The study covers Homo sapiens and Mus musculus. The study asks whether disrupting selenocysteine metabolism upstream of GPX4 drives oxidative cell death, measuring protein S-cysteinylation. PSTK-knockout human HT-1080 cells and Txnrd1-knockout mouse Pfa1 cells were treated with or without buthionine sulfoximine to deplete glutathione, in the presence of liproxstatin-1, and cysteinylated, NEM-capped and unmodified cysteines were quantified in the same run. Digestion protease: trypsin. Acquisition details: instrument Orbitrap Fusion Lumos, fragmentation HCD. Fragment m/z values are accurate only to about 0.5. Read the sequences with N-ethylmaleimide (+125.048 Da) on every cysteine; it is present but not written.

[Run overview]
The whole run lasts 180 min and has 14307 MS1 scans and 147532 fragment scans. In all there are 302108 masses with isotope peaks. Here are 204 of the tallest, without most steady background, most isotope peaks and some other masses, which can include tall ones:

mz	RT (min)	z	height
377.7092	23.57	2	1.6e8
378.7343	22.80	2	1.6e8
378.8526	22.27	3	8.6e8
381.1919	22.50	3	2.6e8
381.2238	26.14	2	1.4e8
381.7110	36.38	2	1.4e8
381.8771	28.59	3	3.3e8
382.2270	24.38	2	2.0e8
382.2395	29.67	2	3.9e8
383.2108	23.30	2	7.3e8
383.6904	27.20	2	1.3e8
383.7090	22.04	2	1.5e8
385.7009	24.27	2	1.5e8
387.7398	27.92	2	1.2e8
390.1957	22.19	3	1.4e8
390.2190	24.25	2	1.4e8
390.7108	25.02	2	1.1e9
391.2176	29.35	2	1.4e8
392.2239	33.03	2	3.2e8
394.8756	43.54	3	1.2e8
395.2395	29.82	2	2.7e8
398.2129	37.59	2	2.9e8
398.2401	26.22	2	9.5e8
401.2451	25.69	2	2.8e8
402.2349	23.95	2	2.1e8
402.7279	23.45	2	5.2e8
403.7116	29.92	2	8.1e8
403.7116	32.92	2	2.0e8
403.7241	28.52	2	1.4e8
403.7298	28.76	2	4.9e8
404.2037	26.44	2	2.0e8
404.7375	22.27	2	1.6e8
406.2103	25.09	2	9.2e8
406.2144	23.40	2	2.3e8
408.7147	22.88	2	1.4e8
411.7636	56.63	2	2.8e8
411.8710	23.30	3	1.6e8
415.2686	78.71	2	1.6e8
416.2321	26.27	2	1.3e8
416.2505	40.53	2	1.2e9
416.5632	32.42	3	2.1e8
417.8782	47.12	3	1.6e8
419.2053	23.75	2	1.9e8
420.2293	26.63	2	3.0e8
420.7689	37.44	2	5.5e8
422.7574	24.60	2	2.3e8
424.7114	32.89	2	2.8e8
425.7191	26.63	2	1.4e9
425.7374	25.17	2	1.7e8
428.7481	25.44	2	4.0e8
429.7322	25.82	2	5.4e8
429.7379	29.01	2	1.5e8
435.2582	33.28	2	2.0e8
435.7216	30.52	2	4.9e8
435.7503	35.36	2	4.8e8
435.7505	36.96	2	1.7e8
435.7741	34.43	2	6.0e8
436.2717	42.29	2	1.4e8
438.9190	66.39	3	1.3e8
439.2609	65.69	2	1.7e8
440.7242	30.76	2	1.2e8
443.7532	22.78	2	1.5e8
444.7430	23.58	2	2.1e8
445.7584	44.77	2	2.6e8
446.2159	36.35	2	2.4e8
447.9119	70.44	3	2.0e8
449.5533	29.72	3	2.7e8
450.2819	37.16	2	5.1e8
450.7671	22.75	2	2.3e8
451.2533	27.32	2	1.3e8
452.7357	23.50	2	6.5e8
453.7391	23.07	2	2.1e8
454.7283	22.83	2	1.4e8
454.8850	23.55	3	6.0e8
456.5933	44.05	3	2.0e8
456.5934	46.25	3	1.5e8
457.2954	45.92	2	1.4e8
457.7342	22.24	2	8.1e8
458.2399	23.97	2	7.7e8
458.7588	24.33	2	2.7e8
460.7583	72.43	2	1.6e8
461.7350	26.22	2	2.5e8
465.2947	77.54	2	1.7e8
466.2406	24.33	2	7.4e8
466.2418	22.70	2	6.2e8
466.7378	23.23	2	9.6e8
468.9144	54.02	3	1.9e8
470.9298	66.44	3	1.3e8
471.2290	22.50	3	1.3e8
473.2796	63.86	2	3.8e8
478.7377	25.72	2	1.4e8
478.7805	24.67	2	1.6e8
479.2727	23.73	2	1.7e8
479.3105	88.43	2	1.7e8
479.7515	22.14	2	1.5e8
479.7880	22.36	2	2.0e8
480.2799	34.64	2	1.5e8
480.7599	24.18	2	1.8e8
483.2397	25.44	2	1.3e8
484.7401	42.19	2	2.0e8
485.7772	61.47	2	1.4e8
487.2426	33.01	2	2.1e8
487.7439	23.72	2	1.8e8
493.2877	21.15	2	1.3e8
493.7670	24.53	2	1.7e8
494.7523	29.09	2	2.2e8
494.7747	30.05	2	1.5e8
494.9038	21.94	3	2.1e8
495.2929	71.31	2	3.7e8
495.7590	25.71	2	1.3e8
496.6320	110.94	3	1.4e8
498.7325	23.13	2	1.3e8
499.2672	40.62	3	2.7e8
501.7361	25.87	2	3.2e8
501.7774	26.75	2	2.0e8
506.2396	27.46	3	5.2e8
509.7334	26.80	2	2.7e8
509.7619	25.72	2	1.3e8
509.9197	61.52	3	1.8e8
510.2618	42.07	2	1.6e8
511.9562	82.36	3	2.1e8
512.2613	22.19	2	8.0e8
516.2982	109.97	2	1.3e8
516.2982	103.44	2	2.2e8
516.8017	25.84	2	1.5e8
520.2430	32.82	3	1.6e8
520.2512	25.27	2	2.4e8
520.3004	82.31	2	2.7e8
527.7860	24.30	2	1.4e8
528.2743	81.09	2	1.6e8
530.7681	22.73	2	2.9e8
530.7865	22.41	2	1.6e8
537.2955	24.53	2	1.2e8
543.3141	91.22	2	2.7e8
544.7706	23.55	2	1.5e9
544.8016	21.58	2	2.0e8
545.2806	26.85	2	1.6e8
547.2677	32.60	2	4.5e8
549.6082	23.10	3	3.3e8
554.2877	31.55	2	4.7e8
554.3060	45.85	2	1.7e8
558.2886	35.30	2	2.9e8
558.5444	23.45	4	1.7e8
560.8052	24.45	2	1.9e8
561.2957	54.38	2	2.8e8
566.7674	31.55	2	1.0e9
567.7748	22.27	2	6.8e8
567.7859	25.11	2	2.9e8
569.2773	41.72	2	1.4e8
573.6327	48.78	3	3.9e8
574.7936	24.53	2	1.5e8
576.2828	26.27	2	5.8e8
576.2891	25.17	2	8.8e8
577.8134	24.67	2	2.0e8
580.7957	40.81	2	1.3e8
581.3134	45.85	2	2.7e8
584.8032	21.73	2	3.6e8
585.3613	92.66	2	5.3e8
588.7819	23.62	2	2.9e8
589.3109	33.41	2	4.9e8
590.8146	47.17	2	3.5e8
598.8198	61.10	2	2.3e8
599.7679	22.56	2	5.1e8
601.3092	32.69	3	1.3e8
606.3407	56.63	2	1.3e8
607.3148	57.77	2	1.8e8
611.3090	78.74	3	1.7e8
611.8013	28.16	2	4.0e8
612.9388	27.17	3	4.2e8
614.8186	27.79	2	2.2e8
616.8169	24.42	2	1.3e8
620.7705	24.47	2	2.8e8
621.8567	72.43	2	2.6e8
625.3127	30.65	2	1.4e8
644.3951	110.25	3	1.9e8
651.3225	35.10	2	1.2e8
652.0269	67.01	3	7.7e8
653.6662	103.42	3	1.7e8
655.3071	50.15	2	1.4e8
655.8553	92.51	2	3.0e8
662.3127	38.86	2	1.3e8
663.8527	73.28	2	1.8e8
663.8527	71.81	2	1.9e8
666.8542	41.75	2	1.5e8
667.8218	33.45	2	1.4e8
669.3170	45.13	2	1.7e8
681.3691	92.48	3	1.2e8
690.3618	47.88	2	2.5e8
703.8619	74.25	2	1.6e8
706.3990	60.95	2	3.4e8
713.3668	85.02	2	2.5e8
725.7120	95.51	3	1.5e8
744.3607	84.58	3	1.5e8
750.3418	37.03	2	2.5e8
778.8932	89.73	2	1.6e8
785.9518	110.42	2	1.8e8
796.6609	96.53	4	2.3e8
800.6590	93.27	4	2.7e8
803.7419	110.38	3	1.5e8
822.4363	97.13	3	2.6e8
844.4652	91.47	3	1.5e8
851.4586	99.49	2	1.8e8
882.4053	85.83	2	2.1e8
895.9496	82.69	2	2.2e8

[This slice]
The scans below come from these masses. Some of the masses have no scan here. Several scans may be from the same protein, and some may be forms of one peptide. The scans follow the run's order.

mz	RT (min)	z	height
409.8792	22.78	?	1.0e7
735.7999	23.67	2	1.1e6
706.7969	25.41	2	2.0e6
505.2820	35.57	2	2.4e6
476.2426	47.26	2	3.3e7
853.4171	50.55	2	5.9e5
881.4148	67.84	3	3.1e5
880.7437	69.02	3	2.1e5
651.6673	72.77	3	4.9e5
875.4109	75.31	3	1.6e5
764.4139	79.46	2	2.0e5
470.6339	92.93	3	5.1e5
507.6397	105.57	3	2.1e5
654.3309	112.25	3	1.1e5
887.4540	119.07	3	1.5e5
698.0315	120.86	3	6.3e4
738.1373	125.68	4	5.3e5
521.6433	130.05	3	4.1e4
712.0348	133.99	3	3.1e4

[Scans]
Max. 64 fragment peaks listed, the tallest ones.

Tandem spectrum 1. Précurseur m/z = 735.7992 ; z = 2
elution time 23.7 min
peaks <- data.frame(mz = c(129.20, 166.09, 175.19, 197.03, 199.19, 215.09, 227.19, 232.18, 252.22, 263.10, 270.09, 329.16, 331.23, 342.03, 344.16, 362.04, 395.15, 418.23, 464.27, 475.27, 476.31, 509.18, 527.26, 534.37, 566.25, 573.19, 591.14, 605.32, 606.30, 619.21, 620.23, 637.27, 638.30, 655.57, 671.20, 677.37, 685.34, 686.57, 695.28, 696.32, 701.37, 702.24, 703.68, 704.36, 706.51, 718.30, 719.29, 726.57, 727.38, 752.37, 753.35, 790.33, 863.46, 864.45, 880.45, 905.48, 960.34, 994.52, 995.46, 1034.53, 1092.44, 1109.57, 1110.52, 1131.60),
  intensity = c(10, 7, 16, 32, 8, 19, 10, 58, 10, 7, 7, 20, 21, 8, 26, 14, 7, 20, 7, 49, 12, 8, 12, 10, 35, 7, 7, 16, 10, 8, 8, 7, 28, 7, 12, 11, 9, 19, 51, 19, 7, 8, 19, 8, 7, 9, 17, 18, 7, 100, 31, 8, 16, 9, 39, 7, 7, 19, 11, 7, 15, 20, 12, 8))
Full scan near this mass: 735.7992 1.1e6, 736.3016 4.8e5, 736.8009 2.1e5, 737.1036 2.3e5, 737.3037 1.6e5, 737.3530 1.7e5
Matches: {"[+42.0106]-DGM[+15.9949]DNQGGYGSVGR": "70%"}
Fragment annotation:
m/z 175.19: y1
m/z 197.03: b2-H2O
m/z 215.09: b2
m/z 232.18: y2
m/z 331.23: y3
m/z 344.16: b3-H2O
m/z 362.04: b3
m/z 418.23: y4
m/z 475.27: y5
m/z 476.31: y5 iso1
m/z 573.19: b5-H2O
m/z 591.14: b5
m/z 638.30: y6
m/z 677.37: y7-H2O
m/z 695.28: y7
m/z 696.32: y7 iso1
m/z 701.37: b6-H2O
m/z 702.24: b6-NH3
m/z 719.29: b6
m/z 752.37: y8
m/z 753.35: y8 iso1
m/z 863.46: y9-NH3
m/z 864.45: y9-NH3 iso1
m/z 880.45: y9
m/z 994.52: y10
m/z 995.46: y10 iso1
m/z 1109.57: y11
m/z 1110.52: y11 iso1

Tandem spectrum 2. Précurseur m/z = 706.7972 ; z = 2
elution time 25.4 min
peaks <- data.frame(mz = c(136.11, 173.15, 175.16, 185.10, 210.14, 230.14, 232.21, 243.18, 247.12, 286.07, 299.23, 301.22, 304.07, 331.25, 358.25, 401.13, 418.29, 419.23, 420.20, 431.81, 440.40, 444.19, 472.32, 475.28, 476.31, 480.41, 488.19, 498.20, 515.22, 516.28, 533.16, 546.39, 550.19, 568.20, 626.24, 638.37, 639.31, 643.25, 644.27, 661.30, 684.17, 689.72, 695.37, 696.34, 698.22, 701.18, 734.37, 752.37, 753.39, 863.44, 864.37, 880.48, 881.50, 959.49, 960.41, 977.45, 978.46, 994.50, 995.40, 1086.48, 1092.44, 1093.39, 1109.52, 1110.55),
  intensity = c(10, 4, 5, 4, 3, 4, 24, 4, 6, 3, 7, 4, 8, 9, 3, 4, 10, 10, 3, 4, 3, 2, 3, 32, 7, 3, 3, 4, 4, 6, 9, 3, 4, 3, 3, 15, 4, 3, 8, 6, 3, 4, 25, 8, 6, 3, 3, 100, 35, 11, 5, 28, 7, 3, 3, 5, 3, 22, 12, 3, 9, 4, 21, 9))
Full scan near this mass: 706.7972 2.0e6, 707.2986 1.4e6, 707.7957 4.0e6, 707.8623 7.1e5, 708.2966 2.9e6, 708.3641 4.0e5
Matches: {"DGMDNQGGYGSVGR": "99%"}
Fragment annotation:
m/z 136.11: imm(Y)
m/z 173.15: b2
m/z 175.16: y1
m/z 232.21: y2
m/z 286.07: b3-H2O
m/z 304.07: b3
m/z 331.25: y3
m/z 401.13: b4-H2O
m/z 418.29: y4
m/z 475.28: y5
m/z 476.31: y5 iso1
m/z 515.22: b5-H2O
m/z 516.28: b5-NH3
m/z 533.16: b5
m/z 638.37: y6
m/z 639.31: y6 iso1
m/z 643.25: b6-H2O
m/z 644.27: b6-NH3
m/z 661.30: b6
m/z 695.37: y7
m/z 696.34: y7 iso1
m/z 701.18: b7-NH3
m/z 734.37: y8-H2O
m/z 752.37: y8
m/z 753.39: y8 iso1
m/z 863.44: y9-NH3
m/z 864.37: y9-NH3 iso1
m/z 880.48: y9
m/z 881.50: y9 iso1
m/z 994.50: y10
m/z 995.40: b10
m/z 1092.44: y11-NH3
m/z 1093.39: y11-NH3 iso1
m/z 1109.52: y11
m/z 1110.55: y11 iso1

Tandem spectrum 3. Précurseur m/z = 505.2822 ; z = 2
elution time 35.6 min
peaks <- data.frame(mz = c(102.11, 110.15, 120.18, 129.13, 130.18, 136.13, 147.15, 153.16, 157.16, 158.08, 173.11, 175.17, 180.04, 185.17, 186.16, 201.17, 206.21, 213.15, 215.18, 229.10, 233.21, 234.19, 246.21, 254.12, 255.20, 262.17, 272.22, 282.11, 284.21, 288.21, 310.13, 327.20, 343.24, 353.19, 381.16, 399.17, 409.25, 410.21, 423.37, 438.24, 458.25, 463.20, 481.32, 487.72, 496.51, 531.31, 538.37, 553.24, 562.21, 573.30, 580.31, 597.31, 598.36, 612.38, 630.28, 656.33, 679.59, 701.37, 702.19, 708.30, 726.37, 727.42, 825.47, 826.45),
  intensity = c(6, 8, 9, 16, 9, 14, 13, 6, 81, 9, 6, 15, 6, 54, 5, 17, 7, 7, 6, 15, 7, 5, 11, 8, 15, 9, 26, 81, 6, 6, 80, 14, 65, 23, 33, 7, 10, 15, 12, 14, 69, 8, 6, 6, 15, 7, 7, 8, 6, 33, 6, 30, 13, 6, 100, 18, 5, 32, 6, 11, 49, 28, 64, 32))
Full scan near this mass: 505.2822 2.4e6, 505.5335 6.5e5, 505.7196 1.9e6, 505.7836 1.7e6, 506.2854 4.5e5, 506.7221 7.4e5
Matches: {"ALVETSYVK": "99%"}
Fragment annotation:
m/z 129.13: y1-H2O
m/z 136.13: imm(Y)
m/z 147.15: y1
m/z 157.16: a2
m/z 185.17: b2
m/z 229.10: y2-NH3
m/z 246.21: y2
m/z 284.21: b3
m/z 409.25: y3
m/z 496.51: precursor-H2O^2+
m/z 580.31: y5-NH3
m/z 597.31: y5
m/z 598.36: y5 iso1
m/z 726.37: y6
m/z 727.42: y6 iso1
m/z 825.47: y7
m/z 826.45: y7 iso1

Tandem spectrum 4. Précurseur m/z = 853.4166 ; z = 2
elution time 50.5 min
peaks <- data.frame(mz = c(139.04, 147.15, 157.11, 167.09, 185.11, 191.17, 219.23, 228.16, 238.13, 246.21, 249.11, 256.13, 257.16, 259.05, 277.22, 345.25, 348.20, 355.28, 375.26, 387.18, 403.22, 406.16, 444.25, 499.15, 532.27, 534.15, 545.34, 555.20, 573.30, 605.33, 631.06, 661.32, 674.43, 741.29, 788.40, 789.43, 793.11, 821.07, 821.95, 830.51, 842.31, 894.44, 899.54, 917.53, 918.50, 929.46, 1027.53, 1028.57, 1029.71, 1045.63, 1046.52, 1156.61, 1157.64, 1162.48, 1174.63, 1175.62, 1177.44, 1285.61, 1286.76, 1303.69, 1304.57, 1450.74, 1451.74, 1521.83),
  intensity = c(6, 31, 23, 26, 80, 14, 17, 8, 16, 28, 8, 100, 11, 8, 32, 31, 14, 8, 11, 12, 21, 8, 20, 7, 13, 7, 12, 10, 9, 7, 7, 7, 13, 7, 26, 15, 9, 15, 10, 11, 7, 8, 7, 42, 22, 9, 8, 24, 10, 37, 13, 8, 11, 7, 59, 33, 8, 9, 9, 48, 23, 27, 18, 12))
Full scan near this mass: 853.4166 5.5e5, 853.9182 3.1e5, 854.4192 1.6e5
Matches: {"[+42.0106]-AAAFEEQENETVVVK": "85%"}
Fragment annotation:
m/z 147.15: y1
m/z 157.11: a2
m/z 167.09: b2-H2O
m/z 185.11: b2
m/z 238.13: b3-H2O
m/z 246.21: y2
m/z 256.13: b3
m/z 345.25: y3
m/z 375.26: a4
m/z 403.22: b4
m/z 444.25: y4
m/z 532.27: b5
m/z 545.34: y5
m/z 661.32: b6
m/z 674.43: y6
m/z 788.40: y7
m/z 899.54: y8-H2O
m/z 917.53: y8
m/z 1027.53: y9-H2O
m/z 1028.57: y9-NH3
m/z 1029.71: y9-NH3 iso1
m/z 1045.63: y9
m/z 1046.52: y9 iso1
m/z 1156.61: y10-H2O
m/z 1157.64: y10-NH3
m/z 1174.63: y10
m/z 1175.62: y10 iso1
m/z 1285.61: y11-H2O
m/z 1303.69: y11
m/z 1304.57: y11 iso1
m/z 1450.74: y12
m/z 1451.74: y12 iso1
m/z 1521.83: y13

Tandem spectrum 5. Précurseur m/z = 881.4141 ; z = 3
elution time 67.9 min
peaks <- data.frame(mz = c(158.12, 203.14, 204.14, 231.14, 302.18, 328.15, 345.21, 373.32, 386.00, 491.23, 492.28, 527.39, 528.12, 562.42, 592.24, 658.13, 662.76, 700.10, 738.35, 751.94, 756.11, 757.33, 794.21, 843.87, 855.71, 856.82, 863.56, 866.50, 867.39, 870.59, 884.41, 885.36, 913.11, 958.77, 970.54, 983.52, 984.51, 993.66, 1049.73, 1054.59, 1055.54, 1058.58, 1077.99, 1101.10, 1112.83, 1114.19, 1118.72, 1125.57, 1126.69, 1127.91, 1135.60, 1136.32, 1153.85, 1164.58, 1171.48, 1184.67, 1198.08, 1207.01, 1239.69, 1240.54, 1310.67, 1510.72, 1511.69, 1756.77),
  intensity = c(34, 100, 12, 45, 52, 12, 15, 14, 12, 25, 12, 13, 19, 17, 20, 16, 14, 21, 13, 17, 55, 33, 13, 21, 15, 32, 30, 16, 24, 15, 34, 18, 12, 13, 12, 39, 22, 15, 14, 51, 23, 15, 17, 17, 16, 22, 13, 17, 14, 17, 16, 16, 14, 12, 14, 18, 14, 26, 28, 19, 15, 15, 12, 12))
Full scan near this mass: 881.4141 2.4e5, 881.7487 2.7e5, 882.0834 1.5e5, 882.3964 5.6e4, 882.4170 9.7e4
Matches: {"M[+15.9949]VAAATNNLCEAANAAVQGHASQEK selected as M+2": "95%"}
Fragment annotation:
m/z 491.23: y4
m/z 562.42: y5
m/z 738.35: y7-H2O
m/z 756.11: y15^2+
m/z 794.21: b15^2+
m/z 866.50: y8-H2O
m/z 867.39: y8-NH3
m/z 884.41: y8
m/z 885.36: y8 iso1
m/z 983.52: y9
m/z 984.51: y9 iso1
m/z 1054.59: y10
m/z 1055.54: y10 iso1
m/z 1125.57: y11
m/z 1239.69: y12
m/z 1240.54: y12 iso1
m/z 1310.67: y13
m/z 1510.72: y15
m/z 1511.69: y15 iso1
m/z 1756.77: b17

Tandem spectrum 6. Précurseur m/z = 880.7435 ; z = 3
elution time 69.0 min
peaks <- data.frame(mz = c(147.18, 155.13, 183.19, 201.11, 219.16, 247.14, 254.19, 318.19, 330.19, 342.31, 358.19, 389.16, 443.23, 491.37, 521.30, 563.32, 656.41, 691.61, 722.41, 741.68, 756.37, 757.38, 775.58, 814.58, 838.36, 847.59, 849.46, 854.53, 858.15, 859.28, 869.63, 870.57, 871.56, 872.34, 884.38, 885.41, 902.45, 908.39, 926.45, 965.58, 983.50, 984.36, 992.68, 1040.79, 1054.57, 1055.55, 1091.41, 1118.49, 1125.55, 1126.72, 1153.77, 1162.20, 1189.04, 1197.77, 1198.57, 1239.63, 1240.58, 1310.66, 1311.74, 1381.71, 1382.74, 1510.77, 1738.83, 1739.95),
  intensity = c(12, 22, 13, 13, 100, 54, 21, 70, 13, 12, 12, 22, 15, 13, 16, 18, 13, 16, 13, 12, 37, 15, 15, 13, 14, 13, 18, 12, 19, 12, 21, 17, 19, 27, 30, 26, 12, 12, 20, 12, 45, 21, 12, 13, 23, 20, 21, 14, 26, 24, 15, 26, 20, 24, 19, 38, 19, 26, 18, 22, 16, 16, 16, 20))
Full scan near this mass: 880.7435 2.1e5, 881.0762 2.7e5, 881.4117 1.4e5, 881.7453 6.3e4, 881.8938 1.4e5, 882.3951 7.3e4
Matches: {"M[+15.9949]VAAATNNLCEAANAAVQGHASQEK": "99%"}
Fragment annotation:
m/z 147.18: y1
m/z 219.16: a2
m/z 247.14: b2
m/z 318.19: b3
m/z 389.16: b4
m/z 491.37: y4
m/z 563.32: y11^2+
m/z 691.61: y14^2+
m/z 756.37: y7
m/z 757.38: y7 iso1
m/z 884.38: y8
m/z 902.45: b9
m/z 926.45: y17^2+
m/z 965.58: y9-H2O
m/z 983.50: y9
m/z 984.36: y9 iso1
m/z 1040.79: y19^2+
m/z 1054.57: y10
m/z 1055.55: y10 iso1
m/z 1091.41: y20^2+
m/z 1125.55: y11
m/z 1162.20: y22^2+
m/z 1197.77: y23^2+
m/z 1239.63: y12
m/z 1240.58: y12 iso1
m/z 1310.66: y13
m/z 1311.74: y13 iso1
m/z 1381.71: y14
m/z 1382.74: y14 iso1
m/z 1510.77: y15
m/z 1738.83: y16
m/z 1739.95: y16 iso1

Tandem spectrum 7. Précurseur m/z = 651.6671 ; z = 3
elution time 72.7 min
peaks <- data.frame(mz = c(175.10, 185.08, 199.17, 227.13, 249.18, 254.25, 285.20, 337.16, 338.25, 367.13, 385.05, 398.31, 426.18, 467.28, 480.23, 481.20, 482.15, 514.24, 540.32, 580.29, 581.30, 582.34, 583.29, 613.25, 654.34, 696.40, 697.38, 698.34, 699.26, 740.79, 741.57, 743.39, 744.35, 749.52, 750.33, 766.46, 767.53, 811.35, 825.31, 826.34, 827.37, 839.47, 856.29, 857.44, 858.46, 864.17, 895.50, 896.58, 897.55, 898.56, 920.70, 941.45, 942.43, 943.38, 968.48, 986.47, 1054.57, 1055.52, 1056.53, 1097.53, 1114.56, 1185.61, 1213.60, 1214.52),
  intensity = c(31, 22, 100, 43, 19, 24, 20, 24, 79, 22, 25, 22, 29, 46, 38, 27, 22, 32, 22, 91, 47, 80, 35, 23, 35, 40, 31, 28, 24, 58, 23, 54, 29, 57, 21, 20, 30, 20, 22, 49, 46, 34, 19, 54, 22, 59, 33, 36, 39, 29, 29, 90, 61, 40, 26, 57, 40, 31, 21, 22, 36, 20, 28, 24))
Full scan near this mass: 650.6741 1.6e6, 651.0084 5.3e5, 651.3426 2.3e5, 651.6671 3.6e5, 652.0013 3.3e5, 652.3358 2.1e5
Matches: {"LLTQHFVQENYLEYR": "99%"}
Fragment annotation:
m/z 175.10: y1
m/z 199.17: a2
m/z 227.13: b2
m/z 338.25: y2
m/z 467.28: y3
m/z 580.29: y4
m/z 743.39: y5
m/z 744.35: y5 iso1
m/z 749.52: y11^2+
m/z 839.47: b7
m/z 857.44: y6
m/z 858.46: y6 iso1
m/z 864.17: y13^2+
m/z 920.70: y14^2+
m/z 968.48: y7-H2O
m/z 986.47: y7
m/z 1097.53: y8-NH3
m/z 1114.56: y8
m/z 1213.60: y9
m/z 1214.52: y9 iso1

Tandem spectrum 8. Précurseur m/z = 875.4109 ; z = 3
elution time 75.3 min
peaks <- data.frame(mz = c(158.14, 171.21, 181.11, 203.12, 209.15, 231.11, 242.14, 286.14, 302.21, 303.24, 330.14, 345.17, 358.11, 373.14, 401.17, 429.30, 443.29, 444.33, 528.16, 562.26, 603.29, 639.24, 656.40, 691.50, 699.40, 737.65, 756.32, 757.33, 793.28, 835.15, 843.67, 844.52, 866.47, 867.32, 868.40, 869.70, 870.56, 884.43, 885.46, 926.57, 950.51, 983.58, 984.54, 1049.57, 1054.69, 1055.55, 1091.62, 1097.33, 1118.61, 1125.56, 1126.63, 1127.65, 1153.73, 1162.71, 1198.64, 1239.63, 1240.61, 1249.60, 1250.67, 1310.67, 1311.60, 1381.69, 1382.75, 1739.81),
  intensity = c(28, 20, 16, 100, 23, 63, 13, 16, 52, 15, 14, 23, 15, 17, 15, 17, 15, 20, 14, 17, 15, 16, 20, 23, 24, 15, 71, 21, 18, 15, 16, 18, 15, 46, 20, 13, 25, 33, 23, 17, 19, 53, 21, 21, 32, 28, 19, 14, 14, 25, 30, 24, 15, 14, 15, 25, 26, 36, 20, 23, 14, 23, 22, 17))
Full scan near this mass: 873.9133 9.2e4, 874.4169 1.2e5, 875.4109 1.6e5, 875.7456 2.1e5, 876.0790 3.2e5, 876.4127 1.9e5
Relative to scan 6, the neutral mass is about 16.00 Da lighter. Shared peaks include scan 6's y7, y8, y10, y11, y13, y14, y14^2+ and y17^2+. Moved by the same mass: scan 6's b2 to 231.11, b3 to 302.21, b4 to 373.14.
Matches: {"MVAAATNNLCEAANAAVQGHASQEK": "99%"}
Fragment annotation:
m/z 203.12: a2
m/z 231.11: b2
m/z 302.21: b3
m/z 330.14: b7^2+
m/z 345.17: a4
m/z 373.14: b4
m/z 444.33: b5
m/z 562.26: y5
m/z 691.50: y14^2+
m/z 699.40: y6
m/z 756.32: y7
m/z 757.33: y7 iso1
m/z 866.47: y8-H2O
m/z 867.32: y8-NH3
m/z 868.40: y8-NH3 iso1
m/z 884.43: y8
m/z 885.46: y8 iso1
m/z 926.57: y17^2+
m/z 983.58: y9 or y18^2+
m/z 1054.69: y10
m/z 1125.56: y11
m/z 1126.63: y21^2+
m/z 1239.63: y12 or b24^2+
m/z 1310.67: y13
m/z 1311.60: y13 iso1
m/z 1381.69: y14
m/z 1382.75: y14 iso1

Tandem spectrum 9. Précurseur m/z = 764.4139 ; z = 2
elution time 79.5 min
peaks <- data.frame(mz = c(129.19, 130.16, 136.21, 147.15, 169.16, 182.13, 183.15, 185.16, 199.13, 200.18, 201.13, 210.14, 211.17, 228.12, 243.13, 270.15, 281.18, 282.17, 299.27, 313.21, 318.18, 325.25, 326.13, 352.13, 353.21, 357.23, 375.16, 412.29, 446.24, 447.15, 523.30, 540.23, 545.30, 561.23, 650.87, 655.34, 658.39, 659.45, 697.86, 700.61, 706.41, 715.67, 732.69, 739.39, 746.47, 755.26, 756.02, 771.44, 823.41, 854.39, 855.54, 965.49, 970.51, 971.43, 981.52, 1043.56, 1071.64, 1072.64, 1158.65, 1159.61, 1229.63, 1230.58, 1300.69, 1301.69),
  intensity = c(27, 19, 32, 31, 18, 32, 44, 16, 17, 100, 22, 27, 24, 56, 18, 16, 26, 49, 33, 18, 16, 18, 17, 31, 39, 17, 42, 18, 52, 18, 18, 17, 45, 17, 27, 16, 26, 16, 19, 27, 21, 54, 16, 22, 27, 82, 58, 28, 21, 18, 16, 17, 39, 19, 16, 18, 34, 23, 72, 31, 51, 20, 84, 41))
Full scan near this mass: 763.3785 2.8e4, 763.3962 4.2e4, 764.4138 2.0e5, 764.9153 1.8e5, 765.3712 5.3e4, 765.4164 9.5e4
Matches: {"QVAASTAQLLVACK": "99%"}
Fragment annotation:
m/z 129.19: y1-H2O
m/z 147.15: y1
m/z 200.18: a2
m/z 210.14: b2-H2O
m/z 228.12: b2
m/z 281.18: b3-H2O
m/z 282.17: b3-NH3
m/z 299.27: b3
m/z 352.13: b4-H2O
m/z 353.21: b4-NH3
m/z 357.23: y2-H2O
m/z 375.16: y2
m/z 446.24: y3
m/z 447.15: y3 iso1
m/z 540.23: b6-H2O
m/z 545.30: y4
m/z 650.87: y12^2+
m/z 658.39: y5
m/z 700.61: y13^2+
m/z 739.39: b8-H2O
m/z 755.26: precursor-H2O^2+
m/z 771.44: y6
m/z 965.49: b10-H2O
m/z 970.51: y8
m/z 971.43: y8 iso1
m/z 1071.64: y9
m/z 1072.64: y9 iso1
m/z 1158.65: y10
m/z 1159.61: y10 iso1
m/z 1229.63: y11
m/z 1230.58: y11 iso1
m/z 1300.69: y12
m/z 1301.69: y12 iso1

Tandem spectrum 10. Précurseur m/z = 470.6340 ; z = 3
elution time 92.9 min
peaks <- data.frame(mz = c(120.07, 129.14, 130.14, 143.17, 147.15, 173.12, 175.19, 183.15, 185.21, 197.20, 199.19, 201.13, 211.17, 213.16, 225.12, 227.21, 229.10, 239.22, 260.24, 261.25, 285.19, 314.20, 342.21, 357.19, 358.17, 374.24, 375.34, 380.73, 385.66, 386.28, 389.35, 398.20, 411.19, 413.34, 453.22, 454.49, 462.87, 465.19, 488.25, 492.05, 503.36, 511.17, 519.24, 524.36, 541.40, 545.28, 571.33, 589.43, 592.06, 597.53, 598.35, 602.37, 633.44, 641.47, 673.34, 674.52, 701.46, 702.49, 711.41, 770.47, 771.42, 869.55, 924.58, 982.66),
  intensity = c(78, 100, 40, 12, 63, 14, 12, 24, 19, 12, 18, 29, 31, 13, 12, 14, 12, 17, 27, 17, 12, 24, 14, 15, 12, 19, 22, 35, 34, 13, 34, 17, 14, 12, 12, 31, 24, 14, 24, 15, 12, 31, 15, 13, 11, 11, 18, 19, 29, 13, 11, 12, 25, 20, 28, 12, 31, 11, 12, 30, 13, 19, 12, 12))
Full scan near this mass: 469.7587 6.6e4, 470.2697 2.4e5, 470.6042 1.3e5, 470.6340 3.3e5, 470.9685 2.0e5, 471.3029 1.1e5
Matches: {"KVAELVHFLLLK": "99%"}
Fragment annotation:
m/z 120.07: imm(F)
m/z 129.14: y1-H2O
m/z 147.15: y1
m/z 211.17: b2-NH3
m/z 260.24: y2
m/z 385.66: y6^2+
m/z 389.35: b7^2+
m/z 411.19: b4-NH3
m/z 462.87: b8^2+
m/z 492.05: y8^2+
m/z 519.24: b9^2+
m/z 524.36: b5-NH3
m/z 541.40: b5
m/z 592.06: y10^2+
m/z 633.44: y5
m/z 641.47: y11^2+
m/z 770.47: y6
m/z 771.42: y6 iso1
m/z 869.55: y7
m/z 924.58: b8
m/z 982.66: y8

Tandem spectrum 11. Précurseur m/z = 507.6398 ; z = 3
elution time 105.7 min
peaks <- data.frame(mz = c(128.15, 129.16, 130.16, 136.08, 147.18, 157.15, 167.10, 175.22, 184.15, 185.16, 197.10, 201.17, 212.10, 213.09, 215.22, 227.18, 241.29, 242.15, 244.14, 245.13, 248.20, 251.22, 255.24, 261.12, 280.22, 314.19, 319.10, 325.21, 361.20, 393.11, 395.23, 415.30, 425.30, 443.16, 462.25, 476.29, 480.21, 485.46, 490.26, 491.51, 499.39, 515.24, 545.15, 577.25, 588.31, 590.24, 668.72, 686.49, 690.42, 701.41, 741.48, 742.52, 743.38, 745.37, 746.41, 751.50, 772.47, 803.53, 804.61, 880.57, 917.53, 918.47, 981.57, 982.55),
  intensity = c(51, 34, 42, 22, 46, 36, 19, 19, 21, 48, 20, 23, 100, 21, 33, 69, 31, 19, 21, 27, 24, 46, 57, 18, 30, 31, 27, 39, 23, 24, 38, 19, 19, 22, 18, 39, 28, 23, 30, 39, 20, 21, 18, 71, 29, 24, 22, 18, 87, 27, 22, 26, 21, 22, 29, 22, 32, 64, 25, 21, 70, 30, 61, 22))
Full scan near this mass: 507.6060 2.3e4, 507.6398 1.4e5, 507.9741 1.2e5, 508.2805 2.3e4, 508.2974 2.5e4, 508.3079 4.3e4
Matches: {"IAELLTELHQLIK": "99%"}
Fragment annotation:
m/z 147.18: y1
m/z 157.15: a2
m/z 167.10: b2-H2O
m/z 185.16: b2
m/z 251.22: y6^3+ or y4^2+
m/z 314.19: b3
m/z 491.51: y8^2+
m/z 751.50: y6
m/z 880.57: y7
m/z 981.57: y8
m/z 982.55: y8 iso1

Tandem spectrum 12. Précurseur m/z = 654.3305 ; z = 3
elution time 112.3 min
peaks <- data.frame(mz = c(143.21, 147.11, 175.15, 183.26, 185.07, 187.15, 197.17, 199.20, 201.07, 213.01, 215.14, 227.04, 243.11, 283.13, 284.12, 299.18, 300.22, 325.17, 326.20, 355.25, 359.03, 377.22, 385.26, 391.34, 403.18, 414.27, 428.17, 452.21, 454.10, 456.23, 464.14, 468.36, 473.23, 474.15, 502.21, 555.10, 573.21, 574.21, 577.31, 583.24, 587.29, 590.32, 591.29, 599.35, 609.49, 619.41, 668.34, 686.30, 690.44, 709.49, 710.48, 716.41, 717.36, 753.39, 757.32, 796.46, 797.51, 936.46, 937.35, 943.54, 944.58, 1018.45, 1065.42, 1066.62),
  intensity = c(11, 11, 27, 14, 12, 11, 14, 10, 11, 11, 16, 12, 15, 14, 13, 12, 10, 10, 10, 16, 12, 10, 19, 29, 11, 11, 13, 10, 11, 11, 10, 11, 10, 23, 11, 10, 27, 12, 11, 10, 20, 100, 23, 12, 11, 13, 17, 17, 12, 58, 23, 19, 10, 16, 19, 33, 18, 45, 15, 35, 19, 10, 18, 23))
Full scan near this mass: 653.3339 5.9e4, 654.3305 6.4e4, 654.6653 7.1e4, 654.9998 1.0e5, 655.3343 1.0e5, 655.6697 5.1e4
Matches: {"[+42.0106]-ATENDIANFFSPLNPIR": "85%"}
Fragment annotation:
m/z 175.15: y1
m/z 187.15: a2
m/z 215.14: b2
m/z 355.25: y6^2+
m/z 385.26: y3
m/z 573.21: b5
m/z 574.21: b5 iso1
m/z 583.24: b10^2+
m/z 668.34: b6-H2O
m/z 686.30: b6
m/z 709.49: y6
m/z 710.48: y6 iso1
m/z 757.32: b7
m/z 796.46: y7
m/z 797.51: y7 iso1
m/z 943.54: y8
m/z 944.58: y8 iso1
m/z 1018.45: b9

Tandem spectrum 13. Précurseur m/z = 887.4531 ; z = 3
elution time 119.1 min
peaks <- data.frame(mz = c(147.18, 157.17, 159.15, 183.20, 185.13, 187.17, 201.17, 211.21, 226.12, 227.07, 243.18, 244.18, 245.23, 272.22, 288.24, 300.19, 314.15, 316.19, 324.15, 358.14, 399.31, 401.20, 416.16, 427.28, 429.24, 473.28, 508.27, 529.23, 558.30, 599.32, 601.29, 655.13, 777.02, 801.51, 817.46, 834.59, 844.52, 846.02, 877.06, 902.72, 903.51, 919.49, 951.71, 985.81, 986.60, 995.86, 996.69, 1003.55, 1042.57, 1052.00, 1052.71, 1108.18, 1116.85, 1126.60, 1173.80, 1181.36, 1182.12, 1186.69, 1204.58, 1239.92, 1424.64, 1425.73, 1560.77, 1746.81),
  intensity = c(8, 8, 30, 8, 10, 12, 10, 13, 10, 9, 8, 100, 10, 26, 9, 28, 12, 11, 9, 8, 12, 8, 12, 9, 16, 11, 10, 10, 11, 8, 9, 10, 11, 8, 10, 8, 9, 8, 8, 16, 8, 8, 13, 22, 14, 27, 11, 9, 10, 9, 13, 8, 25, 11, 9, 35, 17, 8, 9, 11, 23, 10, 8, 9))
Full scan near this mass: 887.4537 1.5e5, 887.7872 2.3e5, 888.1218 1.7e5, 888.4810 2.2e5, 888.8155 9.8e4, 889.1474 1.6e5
Matches: {"IWEELSVLEVFEGREDSILGDPK": "99%"}
Fragment annotation:
m/z 147.18: y1
m/z 159.15: imm(W)
m/z 226.12: y2-H2O
m/z 244.18: y2
m/z 272.22: a2
m/z 300.19: b2
m/z 401.20: a3
m/z 416.16: y4
m/z 429.24: b3
m/z 529.23: y5
m/z 558.30: b4
m/z 844.52: y8 or b14^2+
m/z 846.02: y15^2+
m/z 902.72: y16^2+
m/z 995.86: y18^2+
m/z 1052.00: y19^2+
m/z 1116.85: y20^2+
m/z 1181.36: y21^2+
m/z 1186.69: y11

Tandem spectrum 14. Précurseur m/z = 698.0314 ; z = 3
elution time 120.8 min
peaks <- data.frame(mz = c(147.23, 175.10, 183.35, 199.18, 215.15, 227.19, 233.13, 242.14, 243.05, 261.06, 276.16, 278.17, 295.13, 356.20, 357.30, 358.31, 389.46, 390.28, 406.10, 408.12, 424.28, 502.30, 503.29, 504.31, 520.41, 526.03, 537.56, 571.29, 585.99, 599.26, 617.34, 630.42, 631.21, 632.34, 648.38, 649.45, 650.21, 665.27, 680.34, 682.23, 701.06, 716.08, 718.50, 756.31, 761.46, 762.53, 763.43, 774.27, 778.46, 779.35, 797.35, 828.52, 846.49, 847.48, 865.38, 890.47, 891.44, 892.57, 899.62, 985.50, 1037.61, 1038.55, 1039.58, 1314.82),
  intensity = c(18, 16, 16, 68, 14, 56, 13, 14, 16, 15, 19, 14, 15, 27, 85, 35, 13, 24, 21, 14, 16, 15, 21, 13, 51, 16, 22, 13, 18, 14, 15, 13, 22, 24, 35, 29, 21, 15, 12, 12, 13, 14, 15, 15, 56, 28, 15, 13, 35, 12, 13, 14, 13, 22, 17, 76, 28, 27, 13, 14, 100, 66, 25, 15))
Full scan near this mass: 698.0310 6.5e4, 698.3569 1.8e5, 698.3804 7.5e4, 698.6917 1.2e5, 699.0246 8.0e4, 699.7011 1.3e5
Matches: {"LLEFFQNYFEIQYPLK": "99%"}
Fragment annotation:
m/z 147.23: y1
m/z 199.18: a2
m/z 227.19: b2
m/z 356.20: b3
m/z 357.30: y3
m/z 502.30: y4-H2O
m/z 503.29: b4
m/z 520.41: y4
m/z 630.42: y5-H2O
m/z 632.34: b5-H2O
m/z 648.38: y5
m/z 761.46: y6
m/z 762.53: y6 iso1
m/z 778.46: b6
m/z 779.35: b6 iso1
m/z 890.47: y7
m/z 891.44: y7 iso1
m/z 1037.61: y8
m/z 1038.55: y8 iso1
m/z 1314.82: y10

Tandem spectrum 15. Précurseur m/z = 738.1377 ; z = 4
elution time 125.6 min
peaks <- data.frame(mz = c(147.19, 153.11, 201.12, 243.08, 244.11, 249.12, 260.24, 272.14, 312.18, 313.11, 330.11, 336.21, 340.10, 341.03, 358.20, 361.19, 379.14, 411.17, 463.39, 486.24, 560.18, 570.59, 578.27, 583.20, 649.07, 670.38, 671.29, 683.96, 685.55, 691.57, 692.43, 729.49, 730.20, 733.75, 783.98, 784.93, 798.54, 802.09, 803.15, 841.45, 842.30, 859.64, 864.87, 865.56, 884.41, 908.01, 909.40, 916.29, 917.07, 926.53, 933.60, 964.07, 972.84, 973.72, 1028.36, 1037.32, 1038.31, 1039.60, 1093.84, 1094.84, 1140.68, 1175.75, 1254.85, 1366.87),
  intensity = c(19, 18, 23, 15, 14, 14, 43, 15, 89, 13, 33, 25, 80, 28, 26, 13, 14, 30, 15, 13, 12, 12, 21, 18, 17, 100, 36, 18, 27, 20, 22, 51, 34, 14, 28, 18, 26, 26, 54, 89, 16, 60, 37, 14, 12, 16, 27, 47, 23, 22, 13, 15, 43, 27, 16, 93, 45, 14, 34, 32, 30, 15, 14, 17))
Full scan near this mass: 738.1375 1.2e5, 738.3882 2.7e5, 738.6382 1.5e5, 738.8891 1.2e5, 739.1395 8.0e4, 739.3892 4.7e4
Matches: {"ECAN[+0.9840]GYLELLDHVLLTLQKPSPELK": "98%"}
Fragment annotation:
m/z 147.19: y1
m/z 260.24: y2
m/z 330.11: a2
m/z 340.10: b2-H2O
m/z 358.20: b2
m/z 411.17: b3-H2O
m/z 486.24: y4
m/z 583.20: b5-H2O
m/z 649.07: y17^3+
m/z 670.38: y6
m/z 671.29: y6 iso1
m/z 683.96: y12^2+
m/z 729.49: y19^3+
m/z 798.54: y7
m/z 802.09: y14^2+
m/z 803.15: y21^3+
m/z 841.45: y22^3+
m/z 859.64: y15^2+
m/z 864.87: y23^3+
m/z 916.29: y16^2+
m/z 926.53: y8
m/z 972.84: y17^2+
m/z 1037.32: y18^2+
m/z 1039.60: y9
m/z 1093.84: y19^2+
m/z 1140.68: y10
m/z 1366.87: y12

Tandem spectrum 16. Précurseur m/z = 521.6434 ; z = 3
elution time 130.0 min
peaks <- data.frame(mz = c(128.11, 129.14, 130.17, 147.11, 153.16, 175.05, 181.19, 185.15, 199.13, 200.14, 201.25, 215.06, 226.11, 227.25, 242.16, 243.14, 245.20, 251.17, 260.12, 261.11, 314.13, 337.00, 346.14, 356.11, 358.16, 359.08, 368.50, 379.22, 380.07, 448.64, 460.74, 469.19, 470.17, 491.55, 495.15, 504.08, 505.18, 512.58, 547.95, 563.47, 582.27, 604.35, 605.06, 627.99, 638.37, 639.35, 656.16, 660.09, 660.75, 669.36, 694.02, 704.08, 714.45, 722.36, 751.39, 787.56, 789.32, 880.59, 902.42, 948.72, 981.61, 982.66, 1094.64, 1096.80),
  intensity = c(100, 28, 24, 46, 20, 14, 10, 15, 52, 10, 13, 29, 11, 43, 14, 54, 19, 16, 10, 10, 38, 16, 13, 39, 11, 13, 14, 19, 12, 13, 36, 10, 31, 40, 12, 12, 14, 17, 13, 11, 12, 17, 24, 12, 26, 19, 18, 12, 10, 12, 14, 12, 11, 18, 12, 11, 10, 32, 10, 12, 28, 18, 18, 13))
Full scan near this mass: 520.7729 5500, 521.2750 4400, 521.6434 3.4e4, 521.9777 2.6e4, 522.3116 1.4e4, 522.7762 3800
Against scan 11, the neutral mass is about 42.01 Da heavier. The peaks in common include that scan's y1, y6, y7, y8 and y8^2+. Moved by the same mass: scan 11's b2 to 227.25, b3 to 356.11.
Matches: {"[+42.0106]-IAELLTELHQLIK": "85%"}
Fragment annotation:
m/z 128.11: a1
m/z 147.11: y1
m/z 199.13: a2
m/z 227.25: b2
m/z 242.16: y2-H2O
m/z 243.14: y2-NH3
m/z 251.17: y4^2+ or y6^3+
m/z 260.12: y2
m/z 356.11: b3
m/z 469.19: b4
m/z 470.17: y12^3+
m/z 491.55: y8^2+
m/z 547.95: y9^2+
m/z 582.27: b5
m/z 604.35: y10^2+
m/z 638.37: y5
m/z 669.36: y11^2+
m/z 751.39: y6
m/z 880.59: y7
m/z 981.61: y8
m/z 982.66: y8 iso1
m/z 1094.64: y9

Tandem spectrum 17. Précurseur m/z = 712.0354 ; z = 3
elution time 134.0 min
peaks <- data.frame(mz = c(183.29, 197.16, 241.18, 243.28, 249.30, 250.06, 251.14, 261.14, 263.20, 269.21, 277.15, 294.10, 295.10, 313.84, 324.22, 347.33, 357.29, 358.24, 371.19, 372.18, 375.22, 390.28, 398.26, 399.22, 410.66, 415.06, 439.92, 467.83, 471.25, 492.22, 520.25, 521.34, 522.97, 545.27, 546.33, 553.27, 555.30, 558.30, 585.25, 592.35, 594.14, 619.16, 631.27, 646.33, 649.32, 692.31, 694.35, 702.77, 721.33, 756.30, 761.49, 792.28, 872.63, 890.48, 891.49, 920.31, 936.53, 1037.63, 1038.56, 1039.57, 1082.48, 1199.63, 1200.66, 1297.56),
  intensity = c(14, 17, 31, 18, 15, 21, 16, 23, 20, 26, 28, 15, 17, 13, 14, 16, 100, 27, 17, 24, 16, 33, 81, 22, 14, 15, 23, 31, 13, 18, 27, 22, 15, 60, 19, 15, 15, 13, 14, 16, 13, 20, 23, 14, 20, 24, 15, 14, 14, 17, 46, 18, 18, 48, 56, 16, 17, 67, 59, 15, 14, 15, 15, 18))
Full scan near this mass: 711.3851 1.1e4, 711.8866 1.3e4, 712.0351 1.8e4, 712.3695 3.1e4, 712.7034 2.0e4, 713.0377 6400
Against scan 14, the neutral mass is about 42.01 Da heavier. Shared peaks include that scan's y3, y4, y6, y7 and y8. Moved by the same mass: scan 14's b2 to 269.21, b3 to 398.26, b4 to 545.27.
Matches: {"[+42.0106]-LLEFFQNYFEIQYPLK": "90%"}
Fragment annotation:
m/z 241.18: a2
m/z 269.21: b2
m/z 357.29: y3
m/z 358.24: y3 iso1
m/z 398.26: b3
m/z 399.22: b3 iso1
m/z 467.83: b7^2+
m/z 520.25: y4
m/z 545.27: b4
m/z 546.33: b4 iso1
m/z 692.31: b5
m/z 761.49: y6
m/z 890.48: y7
m/z 1037.63: y8

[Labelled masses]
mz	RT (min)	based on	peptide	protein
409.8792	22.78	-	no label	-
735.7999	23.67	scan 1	[+42.0106]-DGM[+15.9949]DNQGGYGSVGR (uncertain)	HNRNPH3, if the peptide is right
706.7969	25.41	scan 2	DGMDNQGGYGSVGR	HNRNPH3
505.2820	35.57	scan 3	ALVETSYVK	MAGEA3 (or a close relative)
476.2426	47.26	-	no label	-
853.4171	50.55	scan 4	[+42.0106]-AAAFEEQENETVVVK	TLN1
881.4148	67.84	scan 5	M[+15.9949]VAAATNNLCEAANAAVQGHASQEK selected as M+2	TLN1
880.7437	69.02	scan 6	M[+15.9949]VAAATNNLCEAANAAVQGHASQEK	TLN1
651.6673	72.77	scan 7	LLTQHFVQENYLEYR	MAGEA3
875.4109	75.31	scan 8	MVAAATNNLCEAANAAVQGHASQEK	TLN1
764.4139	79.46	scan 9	QVAASTAQLLVACK	TLN1 (or a close relative)
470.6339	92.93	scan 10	KVAELVHFLLLK	MAGEA3
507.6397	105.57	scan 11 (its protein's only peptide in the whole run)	IAELLTELHQLIK	SGF29 (rests on one peptide)
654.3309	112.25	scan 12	[+42.0106]-ATENDIANFFSPLNPIR	HNRNPH3
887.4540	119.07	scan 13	IWEELSVLEVFEGREDSILGDPK	MAGEA3
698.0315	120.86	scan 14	LLEFFQNYFEIQYPLK	LNPEP
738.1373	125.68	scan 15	ECAN[+0.9840]GYLELLDHVLLTLQKPSPELK	TLN1
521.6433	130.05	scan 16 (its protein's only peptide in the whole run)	[+42.0106]-IAELLTELHQLIK	SGF29 (rests on one peptide)
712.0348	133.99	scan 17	[+42.0106]-LLEFFQNYFEIQYPLK	LNPEP

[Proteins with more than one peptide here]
- Scans 2 and 12: 2 peptides of Heterogeneous nuclear ribonucleoprotein H3 (HNRNPH3, P31942, Homo sapiens). These scans cover residues 206-222 and 288-301 of its 346 residues. Scan 1 may belong here too.
- Scans 3, 7, 10 and 13: 4 peptides of Melanoma-associated antigen 3 (MAGEA3, P43357, Homo sapiens). These scans cover residues 112-123, 221-243, 245-259 and 277-285 of its 314 residues. 1 of the peptides could also come from a close relative.
- Scans 4, 5, 6, 8, 9 and 15: 4 peptides of Talin-1 (TLN1, Q9Y490, Homo sapiens). These scans cover residues 2242-2266, 2399-2423, 2430-2443 and 2477-2491 of its 2541 residues. 1 of the peptides could also come from a close relative.